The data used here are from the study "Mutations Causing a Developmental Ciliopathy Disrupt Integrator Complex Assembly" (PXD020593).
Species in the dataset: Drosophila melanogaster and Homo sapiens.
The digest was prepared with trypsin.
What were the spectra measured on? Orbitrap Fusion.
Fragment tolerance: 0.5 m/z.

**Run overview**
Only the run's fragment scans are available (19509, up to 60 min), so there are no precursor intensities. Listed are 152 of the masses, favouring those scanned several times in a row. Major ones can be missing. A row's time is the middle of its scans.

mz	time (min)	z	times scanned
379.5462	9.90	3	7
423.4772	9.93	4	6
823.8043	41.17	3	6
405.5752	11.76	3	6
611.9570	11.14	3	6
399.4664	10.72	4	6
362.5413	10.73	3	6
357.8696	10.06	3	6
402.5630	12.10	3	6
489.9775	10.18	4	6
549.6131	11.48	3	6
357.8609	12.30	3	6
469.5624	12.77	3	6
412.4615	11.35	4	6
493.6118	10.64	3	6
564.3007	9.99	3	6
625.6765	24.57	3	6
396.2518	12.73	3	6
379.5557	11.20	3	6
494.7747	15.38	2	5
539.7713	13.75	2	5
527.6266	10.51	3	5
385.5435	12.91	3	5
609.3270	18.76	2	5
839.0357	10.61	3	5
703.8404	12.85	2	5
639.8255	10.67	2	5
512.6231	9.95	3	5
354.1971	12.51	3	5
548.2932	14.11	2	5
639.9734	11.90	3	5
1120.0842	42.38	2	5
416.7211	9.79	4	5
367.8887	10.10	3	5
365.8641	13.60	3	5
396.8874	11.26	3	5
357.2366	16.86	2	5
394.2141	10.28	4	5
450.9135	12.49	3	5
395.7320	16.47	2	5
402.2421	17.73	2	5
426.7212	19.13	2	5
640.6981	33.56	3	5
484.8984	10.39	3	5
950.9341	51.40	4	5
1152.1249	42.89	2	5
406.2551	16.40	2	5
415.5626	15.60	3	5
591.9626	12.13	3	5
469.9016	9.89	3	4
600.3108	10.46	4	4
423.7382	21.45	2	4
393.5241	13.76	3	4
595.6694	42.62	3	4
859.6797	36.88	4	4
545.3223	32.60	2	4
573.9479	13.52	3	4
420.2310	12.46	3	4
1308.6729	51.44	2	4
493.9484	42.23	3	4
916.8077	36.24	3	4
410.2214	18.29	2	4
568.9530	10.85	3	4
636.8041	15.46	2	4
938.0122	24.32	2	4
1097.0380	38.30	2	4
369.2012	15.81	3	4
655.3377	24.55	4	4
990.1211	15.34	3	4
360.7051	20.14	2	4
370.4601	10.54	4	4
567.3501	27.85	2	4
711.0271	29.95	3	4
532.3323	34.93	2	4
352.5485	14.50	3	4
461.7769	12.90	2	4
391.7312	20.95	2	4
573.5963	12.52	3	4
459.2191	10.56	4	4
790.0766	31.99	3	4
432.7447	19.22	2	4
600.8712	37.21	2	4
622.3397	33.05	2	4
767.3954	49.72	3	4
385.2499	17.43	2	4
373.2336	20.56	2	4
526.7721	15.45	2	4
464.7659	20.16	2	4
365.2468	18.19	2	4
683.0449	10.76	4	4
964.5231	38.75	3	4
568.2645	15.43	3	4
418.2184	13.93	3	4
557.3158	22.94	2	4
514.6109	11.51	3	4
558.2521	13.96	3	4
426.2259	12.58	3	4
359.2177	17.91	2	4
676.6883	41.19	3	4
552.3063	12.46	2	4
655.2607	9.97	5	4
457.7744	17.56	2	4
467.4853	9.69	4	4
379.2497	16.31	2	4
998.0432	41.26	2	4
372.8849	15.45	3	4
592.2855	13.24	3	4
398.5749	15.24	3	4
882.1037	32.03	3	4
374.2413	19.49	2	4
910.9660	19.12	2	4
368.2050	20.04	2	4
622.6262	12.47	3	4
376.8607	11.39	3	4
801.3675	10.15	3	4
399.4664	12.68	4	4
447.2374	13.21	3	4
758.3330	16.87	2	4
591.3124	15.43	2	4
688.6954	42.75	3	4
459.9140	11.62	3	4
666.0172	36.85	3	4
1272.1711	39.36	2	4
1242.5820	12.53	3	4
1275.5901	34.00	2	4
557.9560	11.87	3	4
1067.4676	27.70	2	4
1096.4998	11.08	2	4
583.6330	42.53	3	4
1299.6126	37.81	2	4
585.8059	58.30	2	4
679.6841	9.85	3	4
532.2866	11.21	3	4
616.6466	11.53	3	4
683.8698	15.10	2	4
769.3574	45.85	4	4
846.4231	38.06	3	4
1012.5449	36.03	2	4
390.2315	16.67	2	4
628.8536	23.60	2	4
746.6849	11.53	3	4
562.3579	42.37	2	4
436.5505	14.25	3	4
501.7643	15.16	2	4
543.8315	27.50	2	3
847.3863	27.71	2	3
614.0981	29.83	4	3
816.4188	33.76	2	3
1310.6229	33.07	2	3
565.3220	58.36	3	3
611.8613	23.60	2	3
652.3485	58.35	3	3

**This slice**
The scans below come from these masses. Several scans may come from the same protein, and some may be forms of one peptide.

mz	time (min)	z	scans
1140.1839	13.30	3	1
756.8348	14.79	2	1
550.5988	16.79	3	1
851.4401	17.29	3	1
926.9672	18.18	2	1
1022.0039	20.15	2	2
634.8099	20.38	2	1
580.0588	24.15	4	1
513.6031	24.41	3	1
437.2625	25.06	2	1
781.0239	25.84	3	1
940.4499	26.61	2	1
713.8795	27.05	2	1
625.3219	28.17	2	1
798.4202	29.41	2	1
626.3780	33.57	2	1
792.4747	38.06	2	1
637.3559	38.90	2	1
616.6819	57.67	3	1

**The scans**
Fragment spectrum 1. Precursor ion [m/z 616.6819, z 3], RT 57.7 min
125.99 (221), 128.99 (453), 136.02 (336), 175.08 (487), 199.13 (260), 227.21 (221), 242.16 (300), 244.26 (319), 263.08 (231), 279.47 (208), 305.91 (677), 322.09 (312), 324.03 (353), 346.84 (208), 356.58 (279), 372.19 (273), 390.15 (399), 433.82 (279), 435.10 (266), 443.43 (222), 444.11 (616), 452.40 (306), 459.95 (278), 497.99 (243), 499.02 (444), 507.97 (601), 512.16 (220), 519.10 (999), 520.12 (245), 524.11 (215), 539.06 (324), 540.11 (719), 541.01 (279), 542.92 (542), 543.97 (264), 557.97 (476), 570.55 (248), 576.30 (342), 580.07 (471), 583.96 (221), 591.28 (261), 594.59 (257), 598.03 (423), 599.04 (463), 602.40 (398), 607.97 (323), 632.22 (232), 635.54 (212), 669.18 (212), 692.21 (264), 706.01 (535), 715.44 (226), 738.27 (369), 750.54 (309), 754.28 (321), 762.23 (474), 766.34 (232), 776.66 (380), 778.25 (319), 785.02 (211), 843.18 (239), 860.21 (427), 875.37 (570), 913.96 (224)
What each peak is: none made
Top hit: none found

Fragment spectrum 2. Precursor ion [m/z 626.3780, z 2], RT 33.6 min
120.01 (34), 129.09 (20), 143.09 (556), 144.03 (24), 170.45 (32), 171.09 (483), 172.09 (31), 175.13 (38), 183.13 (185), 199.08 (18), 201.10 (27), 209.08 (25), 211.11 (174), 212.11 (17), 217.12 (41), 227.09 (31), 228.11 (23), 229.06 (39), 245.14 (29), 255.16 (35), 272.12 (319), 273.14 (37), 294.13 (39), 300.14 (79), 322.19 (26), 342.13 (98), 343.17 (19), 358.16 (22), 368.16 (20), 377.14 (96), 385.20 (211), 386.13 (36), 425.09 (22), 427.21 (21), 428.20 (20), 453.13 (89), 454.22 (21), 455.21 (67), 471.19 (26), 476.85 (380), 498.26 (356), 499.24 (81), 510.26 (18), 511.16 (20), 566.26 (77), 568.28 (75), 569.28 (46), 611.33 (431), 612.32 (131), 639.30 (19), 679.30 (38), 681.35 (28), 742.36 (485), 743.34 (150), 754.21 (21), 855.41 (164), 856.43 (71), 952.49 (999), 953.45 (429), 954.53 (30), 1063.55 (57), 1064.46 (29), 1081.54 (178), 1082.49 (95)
What each peak is: 175.13 is y1; 385.20 is y3; 498.26 is y4; 611.33 is y5; 742.36 is y6; 855.41 is y7; 952.49 is y8; 476.85 is y8++; 1081.54 is y9; 171.09 is b2; 300.14 is b3; 510.26 is b5; 754.21 is b7; 255.16 is y2-NH3; 368.16 is y3-NH3; 1063.55 is y9-H2O; 143.09 is a2; 272.12 is y2 or a3; 386.13 is y3 isotope; 499.24 is y4 isotope; 612.32 is y5 isotope; 743.34 is y6 isotope; 856.43 is y7 isotope; 953.45 is y8 isotope; 1082.49 is y9 isotope
Top hit: AVEPLMLLIPR [99%]

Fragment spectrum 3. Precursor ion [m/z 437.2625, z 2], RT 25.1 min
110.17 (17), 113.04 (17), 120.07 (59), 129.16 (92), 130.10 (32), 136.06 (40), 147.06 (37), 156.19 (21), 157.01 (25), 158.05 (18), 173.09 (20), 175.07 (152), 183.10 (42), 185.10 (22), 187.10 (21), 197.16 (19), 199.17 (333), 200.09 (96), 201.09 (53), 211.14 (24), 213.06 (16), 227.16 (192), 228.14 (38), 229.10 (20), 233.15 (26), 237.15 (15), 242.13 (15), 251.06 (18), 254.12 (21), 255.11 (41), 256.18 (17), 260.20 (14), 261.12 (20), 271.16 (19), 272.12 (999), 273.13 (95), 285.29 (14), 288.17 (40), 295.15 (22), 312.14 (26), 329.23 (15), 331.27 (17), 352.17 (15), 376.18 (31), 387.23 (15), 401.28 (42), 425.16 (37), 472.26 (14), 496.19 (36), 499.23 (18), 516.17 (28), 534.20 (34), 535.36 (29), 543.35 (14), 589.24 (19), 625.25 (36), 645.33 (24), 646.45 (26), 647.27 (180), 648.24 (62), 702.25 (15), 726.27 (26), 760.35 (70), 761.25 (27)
What each peak is: 175.07 is y1; 272.12 is y2; 534.20 is y4; 647.27 is y5; 760.35 is y6; 227.16 is b2; 157.01 is y1-H2O; 254.12 is y2-H2O; 255.11 is y2-NH3; 516.17 is y4-H2O; 199.17 is a2; 312.14 is a3; 120.07 is imm(F); 648.24 is y5 isotope; 761.25 is y6 isotope
Top hit: ILLFDPR [99%]

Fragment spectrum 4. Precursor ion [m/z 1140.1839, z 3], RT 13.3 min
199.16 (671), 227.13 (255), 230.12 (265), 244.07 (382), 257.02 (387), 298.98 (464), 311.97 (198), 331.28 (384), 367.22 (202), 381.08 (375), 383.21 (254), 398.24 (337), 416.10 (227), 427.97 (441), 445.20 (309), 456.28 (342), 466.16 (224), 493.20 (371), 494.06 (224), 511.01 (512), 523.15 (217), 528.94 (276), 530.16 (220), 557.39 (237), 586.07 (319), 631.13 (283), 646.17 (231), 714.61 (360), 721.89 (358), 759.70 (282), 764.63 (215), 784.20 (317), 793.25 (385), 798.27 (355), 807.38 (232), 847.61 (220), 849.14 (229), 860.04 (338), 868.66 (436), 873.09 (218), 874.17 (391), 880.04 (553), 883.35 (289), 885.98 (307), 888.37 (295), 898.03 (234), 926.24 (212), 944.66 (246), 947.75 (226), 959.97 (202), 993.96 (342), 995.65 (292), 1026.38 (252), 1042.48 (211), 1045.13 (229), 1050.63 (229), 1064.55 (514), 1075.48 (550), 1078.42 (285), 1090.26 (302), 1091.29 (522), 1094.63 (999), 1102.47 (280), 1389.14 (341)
What each peak is: none made
Top hit: not identified

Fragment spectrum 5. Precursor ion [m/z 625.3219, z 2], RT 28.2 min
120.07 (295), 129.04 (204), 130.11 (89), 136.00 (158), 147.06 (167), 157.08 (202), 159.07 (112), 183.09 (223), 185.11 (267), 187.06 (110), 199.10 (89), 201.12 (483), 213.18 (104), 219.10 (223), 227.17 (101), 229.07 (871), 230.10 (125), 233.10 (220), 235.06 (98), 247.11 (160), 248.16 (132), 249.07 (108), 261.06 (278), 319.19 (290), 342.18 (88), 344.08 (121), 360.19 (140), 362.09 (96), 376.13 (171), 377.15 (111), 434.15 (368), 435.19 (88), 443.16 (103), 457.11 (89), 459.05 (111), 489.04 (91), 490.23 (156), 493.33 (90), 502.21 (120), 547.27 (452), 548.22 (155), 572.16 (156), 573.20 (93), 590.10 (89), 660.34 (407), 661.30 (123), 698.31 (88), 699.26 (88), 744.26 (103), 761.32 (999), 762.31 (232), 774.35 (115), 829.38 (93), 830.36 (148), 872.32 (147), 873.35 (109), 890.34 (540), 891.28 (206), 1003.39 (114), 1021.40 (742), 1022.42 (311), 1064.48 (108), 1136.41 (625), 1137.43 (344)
What each peak is: 147.06 is y1; 319.19 is y3; 434.15 is y4; 547.27 is y5; 660.34 is y6; 761.32 is y7; 890.34 is y8; 1021.40 is y9; 1136.41 is y10; 229.07 is b2; 360.19 is b3; 489.04 is b4; 590.10 is b5; 129.04 is y1-H2O; 342.18 is b3-H2O; 572.16 is b5-H2O; 201.12 is a2; 435.19 is y4 isotope; 548.22 is y5 isotope; 661.30 is y6 isotope; 762.31 is y7 isotope; 891.28 is y8 isotope; 1022.42 is y9 isotope; 1137.43 is y10 isotope
Top hit: IDMETIIDATK [99%]

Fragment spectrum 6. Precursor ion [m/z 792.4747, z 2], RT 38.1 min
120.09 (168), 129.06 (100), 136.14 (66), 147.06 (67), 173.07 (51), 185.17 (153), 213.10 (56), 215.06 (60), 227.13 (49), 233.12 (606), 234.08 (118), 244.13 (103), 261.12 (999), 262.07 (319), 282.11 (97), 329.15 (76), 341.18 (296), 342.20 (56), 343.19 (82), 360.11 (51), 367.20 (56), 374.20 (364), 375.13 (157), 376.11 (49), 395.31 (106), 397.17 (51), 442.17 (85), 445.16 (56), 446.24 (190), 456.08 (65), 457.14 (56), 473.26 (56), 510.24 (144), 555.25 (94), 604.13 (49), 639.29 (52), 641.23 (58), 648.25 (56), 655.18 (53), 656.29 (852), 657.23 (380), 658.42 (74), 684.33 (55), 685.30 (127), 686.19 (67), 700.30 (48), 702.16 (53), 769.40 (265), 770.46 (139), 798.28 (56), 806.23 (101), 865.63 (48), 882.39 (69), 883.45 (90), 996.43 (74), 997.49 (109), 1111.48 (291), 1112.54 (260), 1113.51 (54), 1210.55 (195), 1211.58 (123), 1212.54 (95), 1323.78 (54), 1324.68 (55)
What each peak is: 147.06 is y1; 262.07 is y2; 375.13 is y3; 446.24 is y4; 656.29 is y6; 769.40 is y7; 882.39 is y8; 996.43 is y9; 1111.48 is y10; 1210.55 is y11; 1323.78 is y12; 261.12 is b2; 374.20 is b3; 473.26 is b4; 129.06 is y1-H2O; 639.29 is y6-NH3; 684.33 is b6-H2O; 685.30 is b6-NH3; 798.28 is b7-NH3; 233.12 is a2; 445.16 is a4; 997.49 is a9; 244.13 is y2-H2O or b2-NH3; 120.09 is imm(F); 376.11 is y3 isotope; 657.23 is y6 isotope; 686.19 is b6-NH3 isotope; 770.46 is y7 isotope; 1211.58 is y11 isotope; 1324.68 is y12 isotope
Top hit: IFLVDNLLPIAIDK [99%]

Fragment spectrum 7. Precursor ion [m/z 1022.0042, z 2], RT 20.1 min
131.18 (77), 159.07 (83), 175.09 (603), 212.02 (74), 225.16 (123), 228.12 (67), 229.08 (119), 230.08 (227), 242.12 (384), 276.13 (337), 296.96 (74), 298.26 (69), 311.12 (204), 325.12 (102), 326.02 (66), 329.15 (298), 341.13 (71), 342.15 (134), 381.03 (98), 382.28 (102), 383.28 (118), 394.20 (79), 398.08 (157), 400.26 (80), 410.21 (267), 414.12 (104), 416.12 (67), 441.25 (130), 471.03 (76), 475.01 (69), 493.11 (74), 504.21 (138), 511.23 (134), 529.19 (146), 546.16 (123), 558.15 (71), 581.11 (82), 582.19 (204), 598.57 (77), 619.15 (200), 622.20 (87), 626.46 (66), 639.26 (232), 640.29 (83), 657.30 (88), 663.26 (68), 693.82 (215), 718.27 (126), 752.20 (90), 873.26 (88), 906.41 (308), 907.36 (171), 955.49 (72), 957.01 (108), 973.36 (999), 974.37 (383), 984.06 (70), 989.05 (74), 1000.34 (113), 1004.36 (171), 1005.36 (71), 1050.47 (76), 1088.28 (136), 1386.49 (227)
What each peak is: 175.09 is y1; 276.13 is y2; 504.21 is y4; 619.15 is y5; 718.27 is y6; 973.36 is y9; 1088.28 is y10; 1386.49 is y13; 693.82 is y13++; 242.12 is b2; 329.15 is b3; 529.19 is b5; 657.30 is b6; 225.16 is b2-NH3; 311.12 is b3-H2O; 410.21 is b4-H2O; 511.23 is b5-H2O; 639.26 is b6-H2O; 400.26 is a4; 974.37 is y9 isotope
Top hit: LQSVTQPNSDPGTVDLDTR [99%]

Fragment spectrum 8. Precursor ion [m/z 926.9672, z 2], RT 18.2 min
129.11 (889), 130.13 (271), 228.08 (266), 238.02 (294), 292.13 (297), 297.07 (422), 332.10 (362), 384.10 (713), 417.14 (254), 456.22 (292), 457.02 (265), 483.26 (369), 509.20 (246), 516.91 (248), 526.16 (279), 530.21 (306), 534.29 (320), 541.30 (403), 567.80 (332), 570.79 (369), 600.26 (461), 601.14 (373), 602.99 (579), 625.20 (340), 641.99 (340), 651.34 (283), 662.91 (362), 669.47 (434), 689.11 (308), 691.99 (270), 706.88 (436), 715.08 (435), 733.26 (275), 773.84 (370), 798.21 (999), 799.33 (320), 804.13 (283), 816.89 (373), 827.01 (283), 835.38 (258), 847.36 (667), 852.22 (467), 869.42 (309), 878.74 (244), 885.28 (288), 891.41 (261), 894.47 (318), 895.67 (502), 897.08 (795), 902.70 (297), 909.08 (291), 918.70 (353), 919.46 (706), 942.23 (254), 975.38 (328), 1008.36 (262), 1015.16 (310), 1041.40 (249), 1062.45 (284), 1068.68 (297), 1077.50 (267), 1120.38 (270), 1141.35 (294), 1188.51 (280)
What each peak is: 600.26 is y6; 798.21 is y8; 1141.35 is y11; 384.10 is b4; 483.26 is b5; 625.20 is b7; 238.02 is b3-H2O; 228.08 is a3; 526.16 is a6; 918.70 is precursor-NH3++; 799.33 is y8 isotope
Top hit: SPAQVAASEDVPTPATPSK [99%]

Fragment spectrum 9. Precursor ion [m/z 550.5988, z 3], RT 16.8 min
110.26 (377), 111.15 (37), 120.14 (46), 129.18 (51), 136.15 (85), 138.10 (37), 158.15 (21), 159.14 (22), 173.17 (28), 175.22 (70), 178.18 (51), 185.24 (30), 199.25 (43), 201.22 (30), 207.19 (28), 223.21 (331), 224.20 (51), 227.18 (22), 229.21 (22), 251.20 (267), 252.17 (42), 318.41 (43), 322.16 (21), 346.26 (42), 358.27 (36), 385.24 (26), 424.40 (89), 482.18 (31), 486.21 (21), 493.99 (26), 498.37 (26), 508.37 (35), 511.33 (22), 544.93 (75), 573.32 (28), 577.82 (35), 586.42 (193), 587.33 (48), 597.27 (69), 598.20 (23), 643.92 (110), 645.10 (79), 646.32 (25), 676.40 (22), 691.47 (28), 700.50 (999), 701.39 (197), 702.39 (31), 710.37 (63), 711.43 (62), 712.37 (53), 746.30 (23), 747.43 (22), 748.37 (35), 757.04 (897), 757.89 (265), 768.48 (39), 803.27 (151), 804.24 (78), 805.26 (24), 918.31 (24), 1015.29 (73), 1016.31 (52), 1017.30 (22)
What each peak is: 322.16 is y2; 482.18 is y3; 746.30 is y5; 803.27 is y6; 918.31 is y7; 1015.29 is y8; 508.37 is y8++; 586.42 is y9++; 643.92 is y10++; 700.50 is y11++; 757.04 is y12++; 251.20 is b2; 424.40 is b7++; 223.21 is a2; 110.26 is imm(H); 120.14 is imm(F); 136.15 is imm(Y); 804.24 is y6 isotope; 1016.31 is y8 isotope
Top hit: HLIDRPDGTYC[+57.0215]FR [99%]

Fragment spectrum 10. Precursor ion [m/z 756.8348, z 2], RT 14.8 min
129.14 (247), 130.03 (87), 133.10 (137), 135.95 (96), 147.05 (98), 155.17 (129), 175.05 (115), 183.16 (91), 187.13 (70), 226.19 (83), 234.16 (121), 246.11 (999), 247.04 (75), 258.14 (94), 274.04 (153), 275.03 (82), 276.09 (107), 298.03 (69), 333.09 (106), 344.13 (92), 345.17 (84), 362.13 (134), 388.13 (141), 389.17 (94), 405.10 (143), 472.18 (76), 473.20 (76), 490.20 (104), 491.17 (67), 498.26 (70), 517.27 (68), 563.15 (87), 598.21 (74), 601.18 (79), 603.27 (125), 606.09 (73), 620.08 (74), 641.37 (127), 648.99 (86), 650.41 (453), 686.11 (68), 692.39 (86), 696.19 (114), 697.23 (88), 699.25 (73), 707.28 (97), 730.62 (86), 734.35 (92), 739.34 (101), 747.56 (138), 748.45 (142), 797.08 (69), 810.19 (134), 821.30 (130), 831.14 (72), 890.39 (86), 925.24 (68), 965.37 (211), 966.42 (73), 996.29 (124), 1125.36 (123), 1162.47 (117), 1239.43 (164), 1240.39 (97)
What each peak is: 147.05 is y1; 234.16 is y2; 362.13 is y3; 490.20 is y4; 603.27 is y5; 734.35 is y6; 821.30 is y7; 965.37 is y9; 1125.36 is y10; 563.15 is y10++; 1239.43 is y11; 620.08 is y11++; 274.04 is b2; 388.13 is b3; 344.13 is y3-H2O; 472.18 is y4-H2O; 890.39 is y8-H2O; 133.10 is a1; 246.11 is a2; 966.42 is y9 isotope; 1240.39 is y11 isotope
Top hit: C[+57.0215]INC[+57.0215]GSSMLQQSK [99%]

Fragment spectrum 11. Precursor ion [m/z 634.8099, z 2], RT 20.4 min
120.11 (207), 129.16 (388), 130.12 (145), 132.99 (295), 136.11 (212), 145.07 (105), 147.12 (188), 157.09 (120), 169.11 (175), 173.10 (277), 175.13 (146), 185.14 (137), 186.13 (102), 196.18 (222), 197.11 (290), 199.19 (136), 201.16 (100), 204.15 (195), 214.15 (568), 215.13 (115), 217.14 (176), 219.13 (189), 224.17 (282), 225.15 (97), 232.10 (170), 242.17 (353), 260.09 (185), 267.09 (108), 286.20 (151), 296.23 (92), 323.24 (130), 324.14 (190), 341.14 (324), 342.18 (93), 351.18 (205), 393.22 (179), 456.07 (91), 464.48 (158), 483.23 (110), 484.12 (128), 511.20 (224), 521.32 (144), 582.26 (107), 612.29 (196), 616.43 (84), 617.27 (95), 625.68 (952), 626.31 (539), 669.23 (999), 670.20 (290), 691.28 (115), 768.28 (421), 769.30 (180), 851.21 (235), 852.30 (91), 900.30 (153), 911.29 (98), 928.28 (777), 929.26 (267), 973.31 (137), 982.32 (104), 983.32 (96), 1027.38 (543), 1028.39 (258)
What each peak is: 147.12 is y1; 204.15 is y2; 351.18 is y3; 511.20 is y4; 612.29 is y5; 669.23 is y6; 768.28 is y7; 928.28 is y8; 1027.38 is y9; 242.17 is b2; 341.14 is b3; 129.16 is y1-H2O; 911.29 is y8-NH3; 224.17 is b2-H2O; 323.24 is b3-H2O; 324.14 is b3-NH3; 483.23 is b4-H2O; 484.12 is b4-NH3; 582.26 is b5-H2O; 900.30 is b8-H2O; 214.15 is a2; 625.68 is precursor-H2O++; 120.11 is imm(F); 670.20 is y6 isotope; 769.30 is y7 isotope; 929.26 is y8 isotope; 1028.39 is y9 isotope
Top hit: QLVC[+57.0215]VGTC[+57.0215]FGK [99%]

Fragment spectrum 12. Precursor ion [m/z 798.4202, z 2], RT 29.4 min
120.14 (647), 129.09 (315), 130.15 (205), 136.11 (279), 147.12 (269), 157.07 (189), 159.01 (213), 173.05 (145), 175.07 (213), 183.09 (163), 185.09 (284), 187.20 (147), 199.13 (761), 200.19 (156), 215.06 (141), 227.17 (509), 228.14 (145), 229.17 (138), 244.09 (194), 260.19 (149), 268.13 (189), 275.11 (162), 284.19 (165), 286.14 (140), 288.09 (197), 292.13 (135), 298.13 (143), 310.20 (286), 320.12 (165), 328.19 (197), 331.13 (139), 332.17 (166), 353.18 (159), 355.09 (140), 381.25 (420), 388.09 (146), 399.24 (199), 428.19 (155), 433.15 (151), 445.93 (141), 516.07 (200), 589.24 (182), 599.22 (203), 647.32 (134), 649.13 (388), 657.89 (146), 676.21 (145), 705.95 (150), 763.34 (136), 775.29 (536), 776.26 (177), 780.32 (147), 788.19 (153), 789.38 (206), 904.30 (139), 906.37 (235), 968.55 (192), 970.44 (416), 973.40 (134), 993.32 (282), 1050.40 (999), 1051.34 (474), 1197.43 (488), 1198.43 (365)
What each peak is: 147.12 is y1; 260.19 is y2; 589.24 is y5; 775.29 is y7; 388.09 is y7++; 906.37 is y8; 993.32 is y9; 1050.40 is y10; 1197.43 is y11; 599.22 is y11++; 227.17 is b2; 328.19 is b3; 399.24 is b4; 129.09 is y1-H2O; 355.09 is y3-H2O; 310.20 is b3-H2O; 381.25 is b4-H2O; 199.13 is a2; 789.38 is precursor-H2O++; 120.14 is imm(F); 776.26 is y7 isotope; 1051.34 is y10 isotope; 1198.43 is y11 isotope
Top hit: LLTAFGSMGESELLK [99%]

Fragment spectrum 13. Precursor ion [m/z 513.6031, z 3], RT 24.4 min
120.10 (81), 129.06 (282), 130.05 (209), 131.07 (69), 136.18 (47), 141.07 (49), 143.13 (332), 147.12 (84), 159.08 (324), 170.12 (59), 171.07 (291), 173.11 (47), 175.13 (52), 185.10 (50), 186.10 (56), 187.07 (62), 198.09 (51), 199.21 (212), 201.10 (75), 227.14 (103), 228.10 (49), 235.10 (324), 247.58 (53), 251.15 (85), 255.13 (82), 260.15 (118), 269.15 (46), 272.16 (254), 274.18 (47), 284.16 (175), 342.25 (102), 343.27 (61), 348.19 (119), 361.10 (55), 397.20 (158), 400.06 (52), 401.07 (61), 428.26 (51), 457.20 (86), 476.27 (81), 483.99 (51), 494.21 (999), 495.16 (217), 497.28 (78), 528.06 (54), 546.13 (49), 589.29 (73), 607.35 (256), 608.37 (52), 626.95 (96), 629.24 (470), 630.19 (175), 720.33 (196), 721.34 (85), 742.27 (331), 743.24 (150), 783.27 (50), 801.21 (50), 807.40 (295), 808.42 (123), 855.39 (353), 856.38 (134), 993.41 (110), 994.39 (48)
What each peak is: 147.12 is y1; 260.15 is y2; 397.20 is y3; 199.21 is y3++; 494.21 is y4; 247.58 is y4++; 607.35 is y5; 720.33 is y6; 807.40 is y7; 993.41 is y8; 497.28 is y8++; 626.95 is y11++; 186.10 is b3; 546.13 is b7; 476.27 is y4-H2O; 269.15 is b4-H2O; 801.21 is b9-H2O; 401.07 is b9-H2O++; 129.06 is b2 or y1-H2O; 159.08 is imm(W); 495.16 is y4 isotope; 608.37 is y5 isotope; 721.34 is y6 isotope; 808.42 is y7 isotope; 994.39 is y8 isotope
Top hit: AGGTGSDWSLLPHLK [99%]

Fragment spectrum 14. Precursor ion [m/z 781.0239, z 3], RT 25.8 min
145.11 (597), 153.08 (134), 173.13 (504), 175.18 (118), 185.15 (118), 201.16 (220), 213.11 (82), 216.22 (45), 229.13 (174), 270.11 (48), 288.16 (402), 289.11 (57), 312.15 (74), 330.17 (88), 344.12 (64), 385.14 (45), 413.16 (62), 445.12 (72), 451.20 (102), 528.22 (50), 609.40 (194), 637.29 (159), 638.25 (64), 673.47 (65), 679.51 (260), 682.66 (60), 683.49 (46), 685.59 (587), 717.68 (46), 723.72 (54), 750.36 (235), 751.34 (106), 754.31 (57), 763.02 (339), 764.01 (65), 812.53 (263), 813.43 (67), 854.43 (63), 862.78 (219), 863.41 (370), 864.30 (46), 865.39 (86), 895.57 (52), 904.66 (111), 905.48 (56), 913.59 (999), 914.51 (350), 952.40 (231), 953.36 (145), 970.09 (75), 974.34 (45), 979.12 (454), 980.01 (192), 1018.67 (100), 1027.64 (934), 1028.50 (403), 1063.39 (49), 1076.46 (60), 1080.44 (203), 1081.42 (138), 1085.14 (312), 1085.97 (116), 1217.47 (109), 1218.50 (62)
What each peak is: 175.18 is y1; 288.16 is y2; 451.20 is y3; 637.29 is y5; 750.36 is y6; 865.39 is y7; 952.40 is y8; 1080.44 is y9; 1217.47 is y10; 609.40 is y10++; 682.66 is y11++; 763.02 is y12++; 812.53 is y13++; 862.78 is y14++; 913.59 is y15++; 979.12 is y16++; 685.59 is y17+++; 1085.14 is y18++; 173.13 is b2; 385.14 is b4; 1063.39 is y9-NH3; 970.09 is y16-H2O++; 145.11 is a2; 1018.67 is y17-H2O++ or b18-H2O++; 1027.64 is y17++ or b18++; 638.25 is y5 isotope; 751.34 is y6 isotope; 953.36 is y8 isotope; 1081.42 is y9 isotope; 1218.50 is y10 isotope
Top hit: TADPMTTVC[+57.0215]FHQSDIGEYIR [99%]

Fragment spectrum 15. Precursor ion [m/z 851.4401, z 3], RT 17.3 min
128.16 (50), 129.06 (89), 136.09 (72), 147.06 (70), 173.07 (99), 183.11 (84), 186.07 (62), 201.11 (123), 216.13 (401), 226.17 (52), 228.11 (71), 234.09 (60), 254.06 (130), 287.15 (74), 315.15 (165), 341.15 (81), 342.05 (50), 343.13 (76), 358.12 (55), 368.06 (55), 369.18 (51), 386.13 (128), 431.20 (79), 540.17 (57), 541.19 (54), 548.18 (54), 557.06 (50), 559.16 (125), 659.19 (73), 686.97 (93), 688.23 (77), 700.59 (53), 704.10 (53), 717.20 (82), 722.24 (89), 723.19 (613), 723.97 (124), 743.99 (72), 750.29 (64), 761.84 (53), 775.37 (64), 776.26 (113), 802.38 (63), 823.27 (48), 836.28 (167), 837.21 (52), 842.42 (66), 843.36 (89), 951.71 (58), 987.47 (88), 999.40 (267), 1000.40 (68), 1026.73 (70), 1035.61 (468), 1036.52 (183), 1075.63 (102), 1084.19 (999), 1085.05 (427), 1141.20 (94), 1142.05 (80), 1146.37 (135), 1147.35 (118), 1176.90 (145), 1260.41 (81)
What each peak is: 147.06 is y1; 234.09 is y2; 548.18 is y5; 802.38 is y16++; 951.71 is y19++; 987.47 is y20++; 1035.61 is y21++; 1084.19 is y22++; 723.19 is y22+++; 1141.20 is y23++; 1176.90 is y24++; 201.11 is b2; 386.13 is b4; 722.24 is b8; 129.06 is y1-H2O; 216.13 is y2-H2O; 315.15 is y3-H2O; 183.11 is b2-H2O; 254.06 is b3-H2O; 368.06 is b4-H2O; 776.26 is b9-NH3; 686.97 is b15-H2O++; 173.07 is a2; 358.12 is a4
Top hit: VTANPPAAARPDAASTSAQNLTNVSK [90%]

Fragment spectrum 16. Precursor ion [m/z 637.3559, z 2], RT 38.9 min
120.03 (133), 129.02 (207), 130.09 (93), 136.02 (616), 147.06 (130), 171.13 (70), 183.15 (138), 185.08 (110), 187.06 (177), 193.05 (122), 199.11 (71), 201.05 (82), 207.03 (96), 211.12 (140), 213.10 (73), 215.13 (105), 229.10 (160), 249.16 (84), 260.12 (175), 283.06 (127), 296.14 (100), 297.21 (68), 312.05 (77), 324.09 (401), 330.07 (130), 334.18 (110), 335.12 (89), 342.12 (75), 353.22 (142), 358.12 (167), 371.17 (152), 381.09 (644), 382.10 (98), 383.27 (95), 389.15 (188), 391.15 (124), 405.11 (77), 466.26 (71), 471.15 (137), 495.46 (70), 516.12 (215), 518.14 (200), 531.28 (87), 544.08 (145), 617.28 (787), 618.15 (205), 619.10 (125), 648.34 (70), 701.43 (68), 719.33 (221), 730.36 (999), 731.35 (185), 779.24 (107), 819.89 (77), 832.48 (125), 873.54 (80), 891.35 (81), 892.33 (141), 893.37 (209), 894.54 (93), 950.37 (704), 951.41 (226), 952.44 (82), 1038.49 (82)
What each peak is: 147.06 is y1; 260.12 is y2; 389.15 is y3; 518.14 is y4; 617.28 is y5; 730.36 is y6; 893.37 is y7; 950.37 is y8; 211.12 is b2; 324.09 is b3; 381.09 is b4; 544.08 is b5; 129.02 is y1-H2O; 371.17 is y3-H2O; 193.05 is b2-H2O; 296.14 is a3; 353.22 is a4; 136.02 is imm(Y); 382.10 is b4 isotope; 618.15 is y5 isotope; 731.35 is y6 isotope; 894.54 is y7 isotope; 951.41 is y8 isotope
Top hit: [-17.0265]-QVIGYIVEELK [99%]

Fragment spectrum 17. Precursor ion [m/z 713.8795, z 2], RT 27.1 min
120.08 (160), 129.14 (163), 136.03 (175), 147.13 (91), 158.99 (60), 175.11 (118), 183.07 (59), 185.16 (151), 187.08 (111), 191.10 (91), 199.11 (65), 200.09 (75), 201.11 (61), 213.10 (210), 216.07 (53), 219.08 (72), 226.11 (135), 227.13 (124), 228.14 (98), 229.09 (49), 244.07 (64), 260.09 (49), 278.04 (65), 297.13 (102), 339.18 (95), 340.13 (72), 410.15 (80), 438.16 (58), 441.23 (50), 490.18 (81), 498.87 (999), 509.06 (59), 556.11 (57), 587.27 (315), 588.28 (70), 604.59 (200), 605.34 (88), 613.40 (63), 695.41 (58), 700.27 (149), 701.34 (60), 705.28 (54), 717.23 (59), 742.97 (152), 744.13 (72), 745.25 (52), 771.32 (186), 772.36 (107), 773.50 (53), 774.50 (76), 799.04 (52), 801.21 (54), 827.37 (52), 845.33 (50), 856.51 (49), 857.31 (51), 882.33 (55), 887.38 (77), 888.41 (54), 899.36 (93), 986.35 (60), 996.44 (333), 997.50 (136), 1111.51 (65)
What each peak is: 175.11 is y1; 490.18 is y4; 587.27 is y5; 700.27 is y6; 771.32 is y7; 899.36 is y8; 996.44 is y9; 498.87 is y9++; 1111.51 is y10; 604.59 is y11++; 219.08 is b2; 882.33 is y8-NH3; 191.10 is a2; 588.28 is y5 isotope; 701.34 is y6 isotope; 772.36 is y7 isotope; 997.50 is y9 isotope
Top hit: FAPDPQALPLMAR [99%]

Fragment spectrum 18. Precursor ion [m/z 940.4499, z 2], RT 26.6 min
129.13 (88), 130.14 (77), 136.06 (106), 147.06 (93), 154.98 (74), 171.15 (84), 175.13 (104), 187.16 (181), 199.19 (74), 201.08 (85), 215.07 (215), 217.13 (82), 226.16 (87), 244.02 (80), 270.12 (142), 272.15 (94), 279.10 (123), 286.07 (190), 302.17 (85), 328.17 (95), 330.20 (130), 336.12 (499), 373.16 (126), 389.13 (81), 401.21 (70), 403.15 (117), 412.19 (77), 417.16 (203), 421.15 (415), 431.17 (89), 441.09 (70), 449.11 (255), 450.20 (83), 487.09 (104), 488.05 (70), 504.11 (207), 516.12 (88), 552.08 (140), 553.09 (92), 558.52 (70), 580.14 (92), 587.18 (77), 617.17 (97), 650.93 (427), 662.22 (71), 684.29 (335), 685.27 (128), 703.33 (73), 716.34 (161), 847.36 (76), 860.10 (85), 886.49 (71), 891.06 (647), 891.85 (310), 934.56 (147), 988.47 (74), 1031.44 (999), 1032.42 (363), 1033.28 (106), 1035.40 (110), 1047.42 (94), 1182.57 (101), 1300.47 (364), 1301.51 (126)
What each peak is: 175.13 is y1; 272.15 is y2; 373.16 is y3; 587.18 is y5; 684.29 is y6; 847.36 is y7; 934.56 is y8; 1031.44 is y9; 516.12 is y9++; 1300.47 is y12; 650.93 is y12++; 279.10 is b2; 336.12 is b3; 449.11 is b4; 580.14 is b5; 431.17 is b4-H2O; 421.15 is a4; 552.08 is a5; 716.34 is b7-H2O or y13++; 450.20 is b4 isotope; 685.27 is y6 isotope; 1032.42 is y9 isotope; 1301.51 is y12 isotope
Top hit: YDGLMPGDPSYPTITPR [99%]

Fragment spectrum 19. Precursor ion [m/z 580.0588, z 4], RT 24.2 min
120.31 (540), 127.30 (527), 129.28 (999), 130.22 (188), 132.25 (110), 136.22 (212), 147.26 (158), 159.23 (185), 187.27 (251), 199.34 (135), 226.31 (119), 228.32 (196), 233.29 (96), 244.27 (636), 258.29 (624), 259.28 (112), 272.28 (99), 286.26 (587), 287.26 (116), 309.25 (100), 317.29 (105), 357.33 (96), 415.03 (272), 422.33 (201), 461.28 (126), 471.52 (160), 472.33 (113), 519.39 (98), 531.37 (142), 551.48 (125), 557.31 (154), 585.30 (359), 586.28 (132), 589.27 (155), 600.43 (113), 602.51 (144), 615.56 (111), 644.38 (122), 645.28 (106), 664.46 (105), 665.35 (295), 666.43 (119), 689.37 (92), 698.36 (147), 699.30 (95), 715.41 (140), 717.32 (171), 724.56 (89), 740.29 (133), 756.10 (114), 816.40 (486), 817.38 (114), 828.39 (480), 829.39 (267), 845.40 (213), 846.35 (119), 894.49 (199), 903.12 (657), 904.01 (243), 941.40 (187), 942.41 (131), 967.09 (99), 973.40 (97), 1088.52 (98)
What each peak is: 147.26 is y1; 244.27 is y2; 357.33 is y3; 665.35 is y6; 828.39 is y7; 941.40 is y8; 471.52 is y8++; 1088.52 is y9; 903.12 is y15++; 602.51 is y15+++; 967.09 is y16++; 740.29 is y18+++; 286.26 is b2; 973.40 is b8; 551.48 is b9++; 615.56 is b10++; 724.56 is b18+++; 258.29 is a2; 120.31 is imm(F); 136.22 is imm(Y); 159.23 is imm(W); 666.43 is y6 isotope; 829.39 is y7 isotope; 942.41 is y8 isotope
Top hit: VWVKPSFEQQFLYGNHIPK [99%]

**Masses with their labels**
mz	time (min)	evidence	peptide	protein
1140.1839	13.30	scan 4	unknown	-
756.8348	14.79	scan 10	C[+57.0215]INC[+57.0215]GSSMLQQSK	Clamp
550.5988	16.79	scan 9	HLIDRPDGTYC[+57.0215]FR	60S ribosome subunit biogenesis protein NIP7 homolog (Q9VC28)
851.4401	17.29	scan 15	VTANPPAAARPDAASTSAQNLTNVSK	ocm
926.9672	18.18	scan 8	SPAQVAASEDVPTPATPSK	ocm
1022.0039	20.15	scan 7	LQSVTQPNSDPGTVDLDTR	Set1
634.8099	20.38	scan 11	QLVC[+57.0215]VGTC[+57.0215]FGK	60S ribosome subunit biogenesis protein NIP7 homolog (Q9VC28)
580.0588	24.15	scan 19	VWVKPSFEQQFLYGNHIPK	60S ribosome subunit biogenesis protein NIP7 homolog (Q9VC28)
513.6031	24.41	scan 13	AGGTGSDWSLLPHLK	LD07728p (Q9VSL0)
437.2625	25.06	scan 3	ILLFDPR	ocm
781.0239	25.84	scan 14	TADPMTTVC[+57.0215]FHQSDIGEYIR	60S ribosome subunit biogenesis protein NIP7 homolog (Q9VC28)
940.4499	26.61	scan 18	YDGLMPGDPSYPTITPR	Set1
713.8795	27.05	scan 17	FAPDPQALPLMAR	ocm
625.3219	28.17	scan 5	IDMETIIDATK	Set1
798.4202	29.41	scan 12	LLTAFGSMGESELLK	Set1
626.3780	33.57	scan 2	AVEPLMLLIPR	Set1
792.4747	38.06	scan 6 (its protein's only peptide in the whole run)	IFLVDNLLPIAIDK	exo84-RA (rests on one peptide)
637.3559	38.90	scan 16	[-17.0265]-QVIGYIVEELK	Set1
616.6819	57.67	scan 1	unknown	-

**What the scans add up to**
- Scans 2, 5, 7, 12, 16 and 18: 6 peptides of Histone-lysine N-methyltransferase SETD1 (Set1, Q5LJZ2, Drosophila melanogaster). These scans cover residues 48-64, 77-87, 506-524, 725-735, 1479-1493 and 1561-1571 of its 1641 residues.
- Scans 3, 8, 15 and 17: 4 peptides of Over compensating males, isoform A (ocm, Q9W198, Drosophila melanogaster). These scans cover residues 74-80, 200-218, 1364-1376 and 2053-2078 of its 2175 residues.
- Scans 9, 11, 14 and 19: 4 peptides of 60S ribosome subunit biogenesis protein NIP7 homolog (anon-WO0118547.410, Q9VC28, Drosophila melanogaster). These scans cover residues 26-38, 62-72, 97-115 and 155-174 of its 180 residues.